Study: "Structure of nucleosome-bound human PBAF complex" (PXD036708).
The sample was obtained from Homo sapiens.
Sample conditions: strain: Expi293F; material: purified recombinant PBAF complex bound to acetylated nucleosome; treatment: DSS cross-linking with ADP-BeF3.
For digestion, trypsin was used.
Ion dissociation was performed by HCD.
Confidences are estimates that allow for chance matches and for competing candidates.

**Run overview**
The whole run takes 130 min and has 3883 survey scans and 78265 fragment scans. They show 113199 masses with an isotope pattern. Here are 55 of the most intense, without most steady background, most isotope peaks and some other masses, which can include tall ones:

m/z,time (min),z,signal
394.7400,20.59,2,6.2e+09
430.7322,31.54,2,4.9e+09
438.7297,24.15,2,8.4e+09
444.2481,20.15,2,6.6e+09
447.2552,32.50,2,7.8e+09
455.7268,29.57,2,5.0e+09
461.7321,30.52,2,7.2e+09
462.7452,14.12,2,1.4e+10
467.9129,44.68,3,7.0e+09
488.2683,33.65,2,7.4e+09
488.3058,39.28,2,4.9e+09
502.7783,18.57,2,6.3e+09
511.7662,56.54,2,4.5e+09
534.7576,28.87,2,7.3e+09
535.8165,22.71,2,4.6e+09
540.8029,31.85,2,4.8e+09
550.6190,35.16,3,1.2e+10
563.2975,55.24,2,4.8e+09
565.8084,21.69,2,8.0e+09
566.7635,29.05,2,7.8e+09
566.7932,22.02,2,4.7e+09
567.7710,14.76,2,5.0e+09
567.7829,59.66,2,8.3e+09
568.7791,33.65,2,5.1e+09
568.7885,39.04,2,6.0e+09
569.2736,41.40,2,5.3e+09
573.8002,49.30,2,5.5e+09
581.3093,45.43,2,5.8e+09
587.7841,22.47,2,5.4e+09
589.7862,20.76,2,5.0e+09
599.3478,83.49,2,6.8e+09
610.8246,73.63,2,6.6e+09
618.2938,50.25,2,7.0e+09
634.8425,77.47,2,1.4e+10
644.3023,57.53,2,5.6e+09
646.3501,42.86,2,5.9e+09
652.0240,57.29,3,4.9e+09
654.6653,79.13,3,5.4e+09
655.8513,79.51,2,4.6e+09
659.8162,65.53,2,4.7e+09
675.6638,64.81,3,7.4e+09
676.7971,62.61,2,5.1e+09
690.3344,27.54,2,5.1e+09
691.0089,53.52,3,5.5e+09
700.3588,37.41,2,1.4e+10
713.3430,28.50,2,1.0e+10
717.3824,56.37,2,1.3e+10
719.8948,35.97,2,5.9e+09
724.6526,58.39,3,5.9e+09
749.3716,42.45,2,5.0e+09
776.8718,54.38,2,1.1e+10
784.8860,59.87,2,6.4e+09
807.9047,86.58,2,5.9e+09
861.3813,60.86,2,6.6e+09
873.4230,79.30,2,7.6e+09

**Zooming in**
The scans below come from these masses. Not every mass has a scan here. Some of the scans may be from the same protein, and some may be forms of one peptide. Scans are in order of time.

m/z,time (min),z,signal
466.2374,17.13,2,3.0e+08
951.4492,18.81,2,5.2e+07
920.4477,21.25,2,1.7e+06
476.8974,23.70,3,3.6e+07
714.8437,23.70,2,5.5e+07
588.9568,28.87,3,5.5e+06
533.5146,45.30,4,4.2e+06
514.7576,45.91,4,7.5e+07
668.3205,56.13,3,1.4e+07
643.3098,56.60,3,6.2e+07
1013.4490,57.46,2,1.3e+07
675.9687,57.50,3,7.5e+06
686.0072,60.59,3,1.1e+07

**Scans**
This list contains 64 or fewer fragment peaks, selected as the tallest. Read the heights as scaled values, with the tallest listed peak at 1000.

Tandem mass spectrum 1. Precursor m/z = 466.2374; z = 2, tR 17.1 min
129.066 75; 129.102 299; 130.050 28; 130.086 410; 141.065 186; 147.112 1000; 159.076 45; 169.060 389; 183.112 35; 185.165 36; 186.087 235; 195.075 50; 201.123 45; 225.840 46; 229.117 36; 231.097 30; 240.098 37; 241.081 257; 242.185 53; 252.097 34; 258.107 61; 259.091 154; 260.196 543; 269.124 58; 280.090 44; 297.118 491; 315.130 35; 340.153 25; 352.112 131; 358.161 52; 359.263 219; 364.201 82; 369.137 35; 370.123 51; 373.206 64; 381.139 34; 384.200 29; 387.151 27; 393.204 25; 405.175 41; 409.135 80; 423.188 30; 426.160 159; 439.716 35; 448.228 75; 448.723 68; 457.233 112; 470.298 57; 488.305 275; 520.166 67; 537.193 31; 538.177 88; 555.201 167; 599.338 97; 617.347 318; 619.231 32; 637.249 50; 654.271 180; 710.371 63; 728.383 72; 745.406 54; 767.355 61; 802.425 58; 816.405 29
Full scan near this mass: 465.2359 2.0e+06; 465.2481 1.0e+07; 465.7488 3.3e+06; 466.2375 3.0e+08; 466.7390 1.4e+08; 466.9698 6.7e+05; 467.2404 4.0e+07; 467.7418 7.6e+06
First choice: EGQEEVLK
ID confidence: confident, 99%
Source protein: SWI/SNF complex subunit SMARCC2 (SMARCC2, Q8TAQ2)
Interpreted peaks: 147.112 is y1 +K, 260.196 is y2 +L, 359.263 is y3 +V, 488.305 is y4 +E, 617.347 is y5 +E, 745.406 is y6 +Q, 373.206 is y6^2, 802.425 is y7 +G, 315.130 is b3 +EGQ, 129.102 is y1-H2O, 130.086 is y1-NH3, 242.185 is y2-H2O, 470.298 is y4-H2O, 599.338 is y5-H2O, 728.383 is y6-NH3, 364.201 is y6-H2O^2, 393.204 is y7-NH3^2, 169.060 is b2-H2O, 297.118 is b3-H2O, 426.160 is b4-H2O, 555.201 is b5-H2O, 654.271 is b6-H2O, 767.355 is b7-H2O, 159.076 is a2, 457.233 is precursor-H2O^2, 186.087 is int. GQ, 201.123 is int. EV-CO, 229.117 is int. EV, 231.097 is int. EE-CO, 240.098 is int. QE-H2O, 241.081 is int. EE-H2O, 258.107 is int. QE, 259.091 is int. EE, 358.161 is int. EEV, 369.137 is int. QEE-H2O, 387.151 is int. QEE

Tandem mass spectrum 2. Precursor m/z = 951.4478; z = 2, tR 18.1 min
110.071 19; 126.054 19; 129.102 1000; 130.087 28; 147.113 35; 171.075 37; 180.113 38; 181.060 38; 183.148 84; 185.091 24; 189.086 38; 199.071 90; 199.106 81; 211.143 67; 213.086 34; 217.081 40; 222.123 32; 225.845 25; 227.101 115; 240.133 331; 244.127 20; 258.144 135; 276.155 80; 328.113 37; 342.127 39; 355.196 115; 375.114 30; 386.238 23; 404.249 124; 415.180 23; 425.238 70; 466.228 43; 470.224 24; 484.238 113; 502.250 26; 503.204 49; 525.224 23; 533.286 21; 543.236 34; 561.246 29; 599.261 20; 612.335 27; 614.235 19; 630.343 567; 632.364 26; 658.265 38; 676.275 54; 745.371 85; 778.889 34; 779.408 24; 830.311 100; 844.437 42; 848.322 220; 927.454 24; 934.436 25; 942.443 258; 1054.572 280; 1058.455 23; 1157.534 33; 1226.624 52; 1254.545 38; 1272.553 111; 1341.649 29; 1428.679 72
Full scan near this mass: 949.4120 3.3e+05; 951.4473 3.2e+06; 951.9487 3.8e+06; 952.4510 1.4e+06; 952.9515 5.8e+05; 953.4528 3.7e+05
First choice: ESEKSDGDPIVDPEKEK
ID confidence: confident, 99%
Source protein: SWI/SNF complex subunit SMARCC2 (SMARCC2, Q8TAQ2)
Interpreted peaks: 147.113 is y1 +K, 276.155 is y2 +E, 404.249 is y3 +K, 533.286 is y4 +E, 630.343 is y5 +P, 745.371 is y6 +D, 844.437 is y7 +V, 1054.572 is y9 +PI, 1226.624 is y11 +GD, 1341.649 is y12 +D, 1428.679 is y13 +S, 778.889 is y14^2 +K, 217.081 is b2 +ES, 561.246 is b5 +EKS, 676.275 is b6 +D, 848.322 is b8 +GD, 1058.455 is b10 +PI, 1157.534 is b11 +V, 1272.553 is b12 +D, 129.102 is y1-H2O, 130.087 is y1-NH3, 258.144 is y2-H2O, 386.238 is y3-H2O, 612.335 is y5-H2O, 199.071 is b2-H2O, 328.113 is b3-H2O, 543.236 is b5-H2O, 658.265 is b6-H2O, 830.311 is b8-H2O, 1254.545 is b12-H2O, 189.086 is a2, 942.443 is precursor-H2O^2, 183.148 is int. PI-CO, 185.091 is int. DP-CO, 199.106 is int. PE-CO, 211.143 is int. PI, 213.086 is int. DP, 227.101 is int. PE, 342.127 is int. DPE, 355.196 is int. PEK, 375.114 is int. SDGD, 425.238 is int. DPIV, 470.224 is int. DPEK, 484.238 is int. PEKE

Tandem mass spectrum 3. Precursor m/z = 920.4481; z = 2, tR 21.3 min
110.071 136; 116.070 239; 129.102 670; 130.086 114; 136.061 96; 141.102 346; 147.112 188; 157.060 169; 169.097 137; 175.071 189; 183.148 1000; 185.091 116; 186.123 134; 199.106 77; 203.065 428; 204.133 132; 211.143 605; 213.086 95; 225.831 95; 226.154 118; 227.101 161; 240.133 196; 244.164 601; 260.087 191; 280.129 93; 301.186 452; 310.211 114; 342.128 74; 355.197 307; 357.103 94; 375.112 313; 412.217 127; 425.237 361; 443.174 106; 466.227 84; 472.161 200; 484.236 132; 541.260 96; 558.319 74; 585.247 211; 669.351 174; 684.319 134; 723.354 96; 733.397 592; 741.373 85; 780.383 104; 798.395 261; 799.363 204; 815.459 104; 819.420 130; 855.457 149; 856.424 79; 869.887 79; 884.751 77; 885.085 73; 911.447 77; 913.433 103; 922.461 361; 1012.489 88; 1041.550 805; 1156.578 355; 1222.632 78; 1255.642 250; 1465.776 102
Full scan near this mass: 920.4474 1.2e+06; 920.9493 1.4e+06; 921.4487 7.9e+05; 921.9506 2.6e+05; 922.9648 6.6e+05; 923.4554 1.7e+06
First choice: SDGDPIVDPEKEK(+57.02)EPK
ID confidence: tentative, 50%
Also possible: SDGDPIVDPEKEKE(+57.02)PK [doubtful, 20%]
Source protein: SWI/SNF complex subunit SMARCC2 (SMARCC2, Q8TAQ2), if the peptide is right
Interpreted peaks (best match): 147.112 is y1 +K, 244.164 is y2 +P, 558.319 is y4 +K(+57.02)E, 815.459 is y6 +KE, 1041.550 is y8 +PE, 1156.578 is y9 +D, 1255.642 is y10 +V, 1465.776 is y12 +PI, 733.397 is y12^2, 819.420 is y14^2 +GD, 203.065 is b2 +SD, 260.087 is b3 +G, 375.112 is b4 +D, 472.161 is b5 +P, 585.247 is b6 +I, 684.319 is b7 +V, 129.102 is y1-H2O, 130.086 is y1-NH3, 226.154 is y2-H2O, 355.197 is y3-H2O, 669.351 is y5-H2O, 357.103 is b4-H2O, 175.071 is a2, 911.447 is precursor-H2O^2, 183.148 is int. PI-CO, 185.091 is int. DP-CO, 199.106 is int. PE-CO, 211.143 is int. PI, 213.086 is int. DP, 227.101 is int. PE, 310.211 is int. PIV, 342.128 is int. DPE, 412.217 is int. K(+57.02)EP, 425.237 is int. DPIV, 484.236 is int. PEKE, 541.260 is int. EK(+57.02)EP, 798.395 is int. PEKEK(+57.02)E

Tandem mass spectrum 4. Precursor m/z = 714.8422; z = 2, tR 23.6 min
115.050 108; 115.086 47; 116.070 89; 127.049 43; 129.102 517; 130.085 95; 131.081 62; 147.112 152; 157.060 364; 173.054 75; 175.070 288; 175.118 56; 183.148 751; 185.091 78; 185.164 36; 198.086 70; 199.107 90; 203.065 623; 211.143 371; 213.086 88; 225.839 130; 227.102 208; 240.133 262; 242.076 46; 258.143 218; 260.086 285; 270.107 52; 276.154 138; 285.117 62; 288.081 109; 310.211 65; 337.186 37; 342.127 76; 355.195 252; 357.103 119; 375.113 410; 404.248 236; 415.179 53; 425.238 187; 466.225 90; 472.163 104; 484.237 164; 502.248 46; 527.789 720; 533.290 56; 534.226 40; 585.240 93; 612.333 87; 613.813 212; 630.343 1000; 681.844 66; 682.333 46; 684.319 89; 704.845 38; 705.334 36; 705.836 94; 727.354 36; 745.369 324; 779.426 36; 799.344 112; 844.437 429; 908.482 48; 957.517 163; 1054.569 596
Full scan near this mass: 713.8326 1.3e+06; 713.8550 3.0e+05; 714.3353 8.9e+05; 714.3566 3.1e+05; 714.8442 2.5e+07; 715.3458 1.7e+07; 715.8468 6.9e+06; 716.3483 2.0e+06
Compared with scan 2, this peptide measures about 473.21 Da lighter. The peaks in common include scan 2's y1, y2, y3, y4, y5, y6, y7 and y9. Moved by the same mass: scan 2's b6 to 203.065 (b2 here), b8 to 375.113 (b4 here), b11 to 684.319 (b7 here), b12 to 799.344 (b8 here).
First choice: SDGDPIVDPEKEK
ID confidence: confident, 99%
Source protein: SWI/SNF complex subunit SMARCC2 (SMARCC2, Q8TAQ2)
Interpreted peaks: 147.112 is y1 +K, 276.154 is y2 +E, 404.248 is y3 +K, 533.290 is y4 +E, 630.343 is y5 +P, 745.369 is y6 +D, 844.437 is y7 +V, 957.517 is y8 +I, 1054.569 is y9 +P, 527.789 is y9^2, 613.813 is y11^2 +GD, 203.065 is b2 +SD, 260.086 is b3 +G, 375.113 is b4 +D, 472.163 is b5 +P, 684.319 is b7 +IV, 799.344 is b8 +D, 129.102 is y1-H2O, 130.085 is y1-NH3, 258.143 is y2-H2O, 612.333 is y5-H2O, 727.354 is y6-H2O, 242.076 is b3-H2O, 357.103 is b4-H2O, 175.070 is a2, 705.836 is precursor-H2O^2, 173.054 is int. DG, 183.148 is int. PI-CO, 185.091 is int. DP-CO, 199.107 is int. PE-CO, 211.143 is int. PI, 213.086 is int. DP, 227.102 is int. PE, 270.107 is int. GDP, 288.081 is int. DGD, 310.211 is int. PIV, 337.186 is int. PEK-H2O, 342.127 is int. DPE, 355.195 is int. PEK, 425.238 is int. DPIV, 484.237 is int. PEKE

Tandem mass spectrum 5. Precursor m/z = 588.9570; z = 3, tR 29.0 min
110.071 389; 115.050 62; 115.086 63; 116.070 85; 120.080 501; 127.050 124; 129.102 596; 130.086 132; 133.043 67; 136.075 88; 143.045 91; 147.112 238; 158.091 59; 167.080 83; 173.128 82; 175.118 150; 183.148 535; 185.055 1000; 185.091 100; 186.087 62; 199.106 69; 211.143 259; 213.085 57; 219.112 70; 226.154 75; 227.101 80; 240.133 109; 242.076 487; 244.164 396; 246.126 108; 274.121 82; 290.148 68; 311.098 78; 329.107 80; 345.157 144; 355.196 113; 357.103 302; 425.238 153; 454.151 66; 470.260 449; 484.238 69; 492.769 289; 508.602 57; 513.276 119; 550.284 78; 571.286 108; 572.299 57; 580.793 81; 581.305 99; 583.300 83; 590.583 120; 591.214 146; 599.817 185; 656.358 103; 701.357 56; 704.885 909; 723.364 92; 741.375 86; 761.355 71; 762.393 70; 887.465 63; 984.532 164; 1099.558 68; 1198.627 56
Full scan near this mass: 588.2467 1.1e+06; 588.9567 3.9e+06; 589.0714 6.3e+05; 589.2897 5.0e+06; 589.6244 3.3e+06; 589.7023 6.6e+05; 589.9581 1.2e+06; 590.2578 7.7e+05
First choice: SD(-18.01)GDPIVDPEKEKEPK
ID confidence: tentative, 50%
Also possible: S(-18.01)DGDPIVDPEKEKEPK [doubtful, 35%]
Source protein: SWI/SNF complex subunit SMARCC2 (SMARCC2, Q8TAQ2)
Interpreted peaks (best match): 147.112 is y1 +K, 244.164 is y2 +P, 984.532 is y8, 492.769 is y8^2, 1099.558 is y9 +D, 550.284 is y9^2, 1198.627 is y10 +V, 599.817 is y10^2, 656.358 is y11^2 +I, 704.885 is y12^2 +P, 762.393 is y13^2 +D, 508.602 is y13^3, 185.055 is b2 +SD(-18.01), 242.076 is b3 +G, 357.103 is b4 +D, 454.151 is b5 +P, 761.355 is b14^2, 129.102 is y1-H2O, 130.086 is y1-NH3, 226.154 is y2-H2O, 355.196 is y3-H2O, 329.107 is a4, 183.148 is int. PI-CO, 185.091 is int. DP-CO, 199.106 is int. PE-CO, 211.143 is int. PI, 213.085 is int. DP, 227.101 is int. PE, 425.238 is int. DPIV, 484.238 is int. PEKE, 741.375 is int. PEKEKE

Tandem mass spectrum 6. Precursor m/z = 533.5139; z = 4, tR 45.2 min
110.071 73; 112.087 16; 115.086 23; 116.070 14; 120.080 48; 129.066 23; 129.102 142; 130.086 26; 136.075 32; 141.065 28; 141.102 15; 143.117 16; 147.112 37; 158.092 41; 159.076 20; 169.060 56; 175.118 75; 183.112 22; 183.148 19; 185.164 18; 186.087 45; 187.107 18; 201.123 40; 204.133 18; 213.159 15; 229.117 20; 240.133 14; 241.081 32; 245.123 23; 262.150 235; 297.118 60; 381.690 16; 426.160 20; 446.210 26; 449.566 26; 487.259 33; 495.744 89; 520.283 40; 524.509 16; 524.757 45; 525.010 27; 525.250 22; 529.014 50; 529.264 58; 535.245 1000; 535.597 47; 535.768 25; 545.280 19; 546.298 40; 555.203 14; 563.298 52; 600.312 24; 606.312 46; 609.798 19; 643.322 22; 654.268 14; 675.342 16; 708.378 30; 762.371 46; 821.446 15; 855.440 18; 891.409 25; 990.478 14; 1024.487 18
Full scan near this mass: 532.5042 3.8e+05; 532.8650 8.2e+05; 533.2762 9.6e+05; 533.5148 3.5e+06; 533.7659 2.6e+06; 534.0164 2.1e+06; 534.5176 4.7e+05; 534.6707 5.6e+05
First choice: EGQEEVLKEVVESEGE(+57.02)RK
ID confidence: leaning, 70%
Source protein: SWI/SNF complex subunit SMARCC2 (SMARCC2, Q8TAQ2), if the peptide is right
Interpreted peaks: 147.112 is y1 +K, 546.298 is y4 +GE(+57.02)R, 675.342 is y5 +E, 762.371 is y6 +S, 381.690 is y6^2, 891.409 is y7 +E, 446.210 is y7^2, 990.478 is y8 +V, 495.744 is y8^2, 545.280 is y9^2 +V, 609.798 is y10^2 +E, 449.566 is y11^3 +K, 487.259 is y12^3 +L, 520.283 is y13^3 +V, 563.298 is y14^3 +E, 606.312 is y15^3 +E, 129.102 is y1-H2O, 130.086 is y1-NH3, 169.060 is b2-H2O, 297.118 is b3-H2O, 426.160 is b4-H2O, 555.203 is b5-H2O, 654.268 is b6-H2O, 1024.487 is b9-H2O, 159.076 is a2, 529.014 is precursor-H2O^4, 529.264 is precursor-NH3^4, 112.087 is immonium R-NH3

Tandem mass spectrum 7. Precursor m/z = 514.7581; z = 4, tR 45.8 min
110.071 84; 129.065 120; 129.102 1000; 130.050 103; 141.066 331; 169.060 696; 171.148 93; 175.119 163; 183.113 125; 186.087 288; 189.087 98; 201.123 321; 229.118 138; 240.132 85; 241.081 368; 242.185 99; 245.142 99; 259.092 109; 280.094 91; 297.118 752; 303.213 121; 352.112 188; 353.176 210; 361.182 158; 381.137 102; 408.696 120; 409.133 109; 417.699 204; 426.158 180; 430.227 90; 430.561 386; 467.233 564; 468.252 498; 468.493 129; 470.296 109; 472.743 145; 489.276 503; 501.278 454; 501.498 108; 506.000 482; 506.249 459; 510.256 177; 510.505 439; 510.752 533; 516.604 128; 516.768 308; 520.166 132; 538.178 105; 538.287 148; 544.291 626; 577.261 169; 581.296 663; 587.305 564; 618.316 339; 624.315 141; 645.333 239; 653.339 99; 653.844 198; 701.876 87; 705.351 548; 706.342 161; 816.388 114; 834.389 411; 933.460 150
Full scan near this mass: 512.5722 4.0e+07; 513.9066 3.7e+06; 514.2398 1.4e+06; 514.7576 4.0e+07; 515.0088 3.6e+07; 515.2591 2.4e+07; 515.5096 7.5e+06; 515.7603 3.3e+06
First choice: (-18.01)-EGQEEVLKEVVESEGERK
ID confidence: leaning, 70%
Source protein: SWI/SNF complex subunit SMARCC2 (SMARCC2, Q8TAQ2), if the peptide is right
Interpreted peaks: 303.213 is y2 +RK, 489.276 is y4 +GE, 245.142 is y4^2, 618.316 is y5 +E, 705.351 is y6 +S, 353.176 is y6^2, 834.389 is y7 +E, 417.699 is y7^2, 933.460 is y8 +V, 467.233 is y8^2, 516.768 is y9^2 +V, 581.296 is y10^2 +E, 645.333 is y11^2 +K, 430.561 is y11^3, 701.876 is y12^2 +L, 468.252 is y12^3, 501.278 is y13^3 +V, 544.291 is y14^3 +E, 587.305 is y15^3 +E, 472.743 is y16^4 +Q, 169.060 is b2 +(-18.01)-EG, 297.118 is b3 +Q, 426.158 is b4 +E, 129.102 is y1-H2O, 816.388 is y7-H2O, 408.696 is y7-H2O^2, 280.094 is b3-NH3, 409.133 is b4-NH3, 538.178 is b5-NH3, 141.066 is a2, 510.256 is precursor-H2O^4, 510.505 is precursor-NH3^4, 186.087 is int. GQ, 201.123 is int. EV-CO, 229.118 is int. EV, 241.081 is int. EE-H2O, 242.185 is int. LK, 259.092 is int. EE, 470.296 is int. EVLK, 510.752 is precursor-NH3^4 iso1

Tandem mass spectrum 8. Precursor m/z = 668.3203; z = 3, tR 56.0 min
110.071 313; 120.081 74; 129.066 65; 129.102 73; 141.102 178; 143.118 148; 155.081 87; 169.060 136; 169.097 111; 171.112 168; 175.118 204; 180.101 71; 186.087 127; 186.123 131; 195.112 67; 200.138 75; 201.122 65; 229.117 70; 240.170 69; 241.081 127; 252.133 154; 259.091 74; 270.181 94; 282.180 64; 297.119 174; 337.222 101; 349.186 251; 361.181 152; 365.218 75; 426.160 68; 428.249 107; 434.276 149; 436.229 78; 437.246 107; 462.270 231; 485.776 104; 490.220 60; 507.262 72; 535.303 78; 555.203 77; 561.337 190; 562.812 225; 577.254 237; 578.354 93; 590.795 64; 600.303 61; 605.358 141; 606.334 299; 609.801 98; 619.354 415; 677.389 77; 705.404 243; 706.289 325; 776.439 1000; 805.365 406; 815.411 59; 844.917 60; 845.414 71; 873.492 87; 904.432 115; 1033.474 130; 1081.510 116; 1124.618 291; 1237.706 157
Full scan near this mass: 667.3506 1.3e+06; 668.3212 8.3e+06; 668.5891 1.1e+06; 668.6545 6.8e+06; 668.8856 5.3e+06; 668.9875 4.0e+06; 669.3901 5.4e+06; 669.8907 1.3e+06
First choice: EGQEEVLK(+57.02)EVVESEGER
ID confidence: fairly confident, 90%
Source protein: SWI/SNF complex subunit SMARCC2 (SMARCC2, Q8TAQ2)
Interpreted peaks: 175.118 is y1 +R, 361.181 is y3 +GE, 490.220 is y4 +E, 577.254 is y5 +S, 805.365 is y7 +VE, 904.432 is y8 +V, 1033.474 is y9 +E, 609.801 is y10^2 +K(+57.02), 844.917 is y14^2, 169.060 is b2-H2O, 297.119 is b3-H2O, 426.160 is b4-H2O, 555.203 is b5-H2O, 1081.510 is b9-H2O, 590.795 is b10-H2O^2, 428.249 is int. LK(+57.02)E, 845.414 is y14^2 iso1

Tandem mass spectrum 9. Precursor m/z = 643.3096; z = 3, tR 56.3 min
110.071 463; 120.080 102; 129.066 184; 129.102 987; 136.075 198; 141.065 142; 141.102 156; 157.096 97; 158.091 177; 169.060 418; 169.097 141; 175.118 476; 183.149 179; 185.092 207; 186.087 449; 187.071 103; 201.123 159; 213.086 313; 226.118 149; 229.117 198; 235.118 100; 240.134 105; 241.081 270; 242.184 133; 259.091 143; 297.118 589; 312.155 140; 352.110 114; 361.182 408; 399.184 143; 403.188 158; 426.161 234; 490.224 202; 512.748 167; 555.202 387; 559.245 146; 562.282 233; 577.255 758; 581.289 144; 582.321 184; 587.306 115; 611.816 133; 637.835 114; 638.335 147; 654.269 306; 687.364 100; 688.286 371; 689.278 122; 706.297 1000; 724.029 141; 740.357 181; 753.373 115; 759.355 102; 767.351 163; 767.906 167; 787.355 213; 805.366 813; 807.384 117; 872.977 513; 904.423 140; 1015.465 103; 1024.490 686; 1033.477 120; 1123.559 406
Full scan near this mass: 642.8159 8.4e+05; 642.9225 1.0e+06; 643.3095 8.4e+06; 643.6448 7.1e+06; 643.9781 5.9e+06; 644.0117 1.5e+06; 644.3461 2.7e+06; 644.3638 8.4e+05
Against scan 8, this peptide measures about 75.03 Da lighter. Recurring here: scan 8's y1, y3, y4, y5, y7 and y9.
First choice: (-18.01)-EGQEEVLKEVVESEGER
ID confidence: leaning, 75%
Source protein: SWI/SNF complex subunit SMARCC2 (SMARCC2, Q8TAQ2), if the peptide is right
Interpreted peaks: 175.118 is y1 +R, 361.182 is y3 +GE, 490.224 is y4 +E, 577.255 is y5 +S, 706.297 is y6 +E, 805.366 is y7 +V, 403.188 is y7^2, 1033.477 is y9 +EV, 581.289 is y10^2 +K, 637.835 is y11^2 +L, 687.364 is y12^2 +V, 169.060 is b2 +(-18.01)-EG, 297.118 is b3 +Q, 426.161 is b4 +E, 555.202 is b5 +E, 654.269 is b6 +V, 767.351 is b7 +L, 1024.490 is b9 +KE, 512.748 is b9^2, 1123.559 is b10 +V, 562.282 is b10^2, 611.816 is b11^2 +V, 158.091 is y1-NH3, 559.245 is y5-H2O, 688.286 is y6-H2O, 689.278 is y6-NH3, 787.355 is y7-H2O, 1015.465 is y9-H2O, 141.065 is a2, 186.087 is int. GQ, 187.071 is int. EG, 201.123 is int. EV-CO, 229.117 is int. EV, 241.081 is int. EE-H2O, 242.184 is int. LK, 259.091 is int. EE, 638.335 is y11^2 iso1

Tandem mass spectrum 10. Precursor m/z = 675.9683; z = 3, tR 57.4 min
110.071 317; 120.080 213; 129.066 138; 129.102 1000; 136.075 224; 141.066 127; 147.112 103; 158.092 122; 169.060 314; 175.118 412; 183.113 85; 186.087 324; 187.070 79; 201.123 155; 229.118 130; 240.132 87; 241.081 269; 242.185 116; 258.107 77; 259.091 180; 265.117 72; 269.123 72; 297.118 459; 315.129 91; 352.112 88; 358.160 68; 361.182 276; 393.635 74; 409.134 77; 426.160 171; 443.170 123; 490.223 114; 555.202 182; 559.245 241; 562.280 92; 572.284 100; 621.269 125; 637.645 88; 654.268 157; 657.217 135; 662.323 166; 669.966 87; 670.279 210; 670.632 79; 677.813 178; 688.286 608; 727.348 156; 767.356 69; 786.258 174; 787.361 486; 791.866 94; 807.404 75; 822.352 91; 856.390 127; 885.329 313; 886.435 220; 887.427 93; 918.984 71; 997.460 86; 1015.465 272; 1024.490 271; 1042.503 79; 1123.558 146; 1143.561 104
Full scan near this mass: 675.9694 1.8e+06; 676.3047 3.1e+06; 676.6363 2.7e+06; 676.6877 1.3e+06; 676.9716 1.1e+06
Relative to scan 8, the neutral mass is about 22.94 Da heavier. The peaks in common include scan 8's y1, y3 and y4. Moved by the same mass, divided by the ion's charge: that scan's y10^2 to 621.269, y14^2 to 856.390.
First choice: EGQEEVLKEVVES(+79.97)EGER
ID confidence: confident, 99%
Source protein: SWI/SNF complex subunit SMARCC2 (SMARCC2, Q8TAQ2)
Interpreted peaks: 175.118 is y1 +R, 361.182 is y3 +GE, 490.223 is y4 +E, 657.217 is y5 +S(+79.97), 786.258 is y6 +E, 393.635 is y6^2, 885.329 is y7 +V, 443.170 is y7^2, 621.269 is y10^2 +KEV, 677.813 is y11^2 +L, 727.348 is y12^2 +V, 791.866 is y13^2 +E, 856.390 is y14^2 +E, 187.070 is b2 +EG, 315.129 is b3 +Q, 1042.503 is b9, 158.092 is y1-NH3, 559.245 is y5-H3PO4, 688.286 is y6-H3PO4, 787.361 is y7-H3PO4, 1015.465 is y9-H3PO4, 1143.561 is y10-H3PO4, 572.284 is y10-H3PO4^2, 807.404 is y14-H3PO4^2, 169.060 is b2-H2O, 297.118 is b3-H2O, 426.160 is b4-H2O, 555.202 is b5-H2O, 654.268 is b6-H2O, 767.356 is b7-H2O, 1024.490 is b9-H2O, 1123.558 is b10-H2O, 562.280 is b10-H2O^2, 669.966 is precursor-H2O^3, 186.087 is int. GQ, 201.123 is int. EV-CO, 229.118 is int. EV, 241.081 is int. EE-H2O, 242.185 is int. LK, 258.107 is int. QE, 259.091 is int. EE, 358.160 is int. EEV

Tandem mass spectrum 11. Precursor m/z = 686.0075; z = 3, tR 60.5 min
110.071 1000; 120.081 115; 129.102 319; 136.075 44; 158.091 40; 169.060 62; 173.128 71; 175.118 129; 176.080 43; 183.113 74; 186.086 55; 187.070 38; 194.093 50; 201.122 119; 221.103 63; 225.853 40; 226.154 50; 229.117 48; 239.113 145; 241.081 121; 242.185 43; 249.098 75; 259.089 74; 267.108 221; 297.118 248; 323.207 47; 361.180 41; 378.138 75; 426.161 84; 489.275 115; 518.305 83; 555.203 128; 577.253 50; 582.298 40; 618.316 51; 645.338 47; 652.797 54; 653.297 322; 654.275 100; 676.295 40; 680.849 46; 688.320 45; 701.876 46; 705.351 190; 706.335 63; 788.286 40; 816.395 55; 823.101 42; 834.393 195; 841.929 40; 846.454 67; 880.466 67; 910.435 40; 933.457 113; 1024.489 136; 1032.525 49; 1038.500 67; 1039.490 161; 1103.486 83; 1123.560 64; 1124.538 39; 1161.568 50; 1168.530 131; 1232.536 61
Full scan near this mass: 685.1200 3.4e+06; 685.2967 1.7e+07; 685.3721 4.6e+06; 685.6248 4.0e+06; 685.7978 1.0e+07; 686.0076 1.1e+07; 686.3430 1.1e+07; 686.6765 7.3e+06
First choice: (-18.01)-EGQEEVLKEVVESEGERK
ID confidence: leaning, 75%
Source protein: SWI/SNF complex subunit SMARCC2 (SMARCC2, Q8TAQ2), if the peptide is right
Interpreted peaks: 489.275 is y4, 618.316 is y5 +E, 705.351 is y6 +S, 834.393 is y7 +E, 933.457 is y8 +V, 1032.525 is y9 +V, 1161.568 is y10 +E, 645.338 is y11^2 +K, 701.876 is y12^2 +L, 880.466 is y15^2 +EEV, 169.060 is b2 +(-18.01)-EG, 297.118 is b3 +Q, 426.161 is b4 +E, 555.203 is b5 +E, 654.275 is b6 +V, 1024.489 is b9 +LKE, 1123.560 is b10 +V, 129.102 is y1-H2O, 688.320 is y6-NH3

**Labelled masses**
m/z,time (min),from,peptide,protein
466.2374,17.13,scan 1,EGQEEVLK,SMARCC2
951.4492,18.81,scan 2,ESEKSDGDPIVDPEKEK,SMARCC2
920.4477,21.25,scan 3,SDGDPIVDPEKEK(+57.02)EPK (uncertain),"SMARCC2, if the peptide is right"
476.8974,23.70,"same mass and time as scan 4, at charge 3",SDGDPIVDPEKEK,SMARCC2
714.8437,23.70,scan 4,SDGDPIVDPEKEK,SMARCC2
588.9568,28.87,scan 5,SD(-18.01)GDPIVDPEKEKEPK (site uncertain),SMARCC2
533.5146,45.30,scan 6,EGQEEVLKEVVESEGE(+57.02)RK (uncertain),"SMARCC2, if the peptide is right"
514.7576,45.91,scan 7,(-18.01)-EGQEEVLKEVVESEGERK (uncertain),"SMARCC2, if the peptide is right"
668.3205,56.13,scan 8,EGQEEVLK(+57.02)EVVESEGER,SMARCC2
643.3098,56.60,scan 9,(-18.01)-EGQEEVLKEVVESEGER (uncertain),"SMARCC2, if the peptide is right"
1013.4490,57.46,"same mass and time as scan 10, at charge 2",EGQEEVLKEVVES(+79.97)EGER,SMARCC2
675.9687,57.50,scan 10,EGQEEVLKEVVES(+79.97)EGER,SMARCC2
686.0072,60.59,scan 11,(-18.01)-EGQEEVLKEVVESEGERK (uncertain),"SMARCC2, if the peptide is right"

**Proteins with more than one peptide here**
- Scans 1, 2, 4, 5, 8 and 10: 5 peptides of SWI/SNF complex subunit SMARCC2 (SMARCC2, Q8TAQ2). These scans cover residues 809-845 of its 1214 residues. Scans 3, 6, 7, 9 and 11 may belong here too.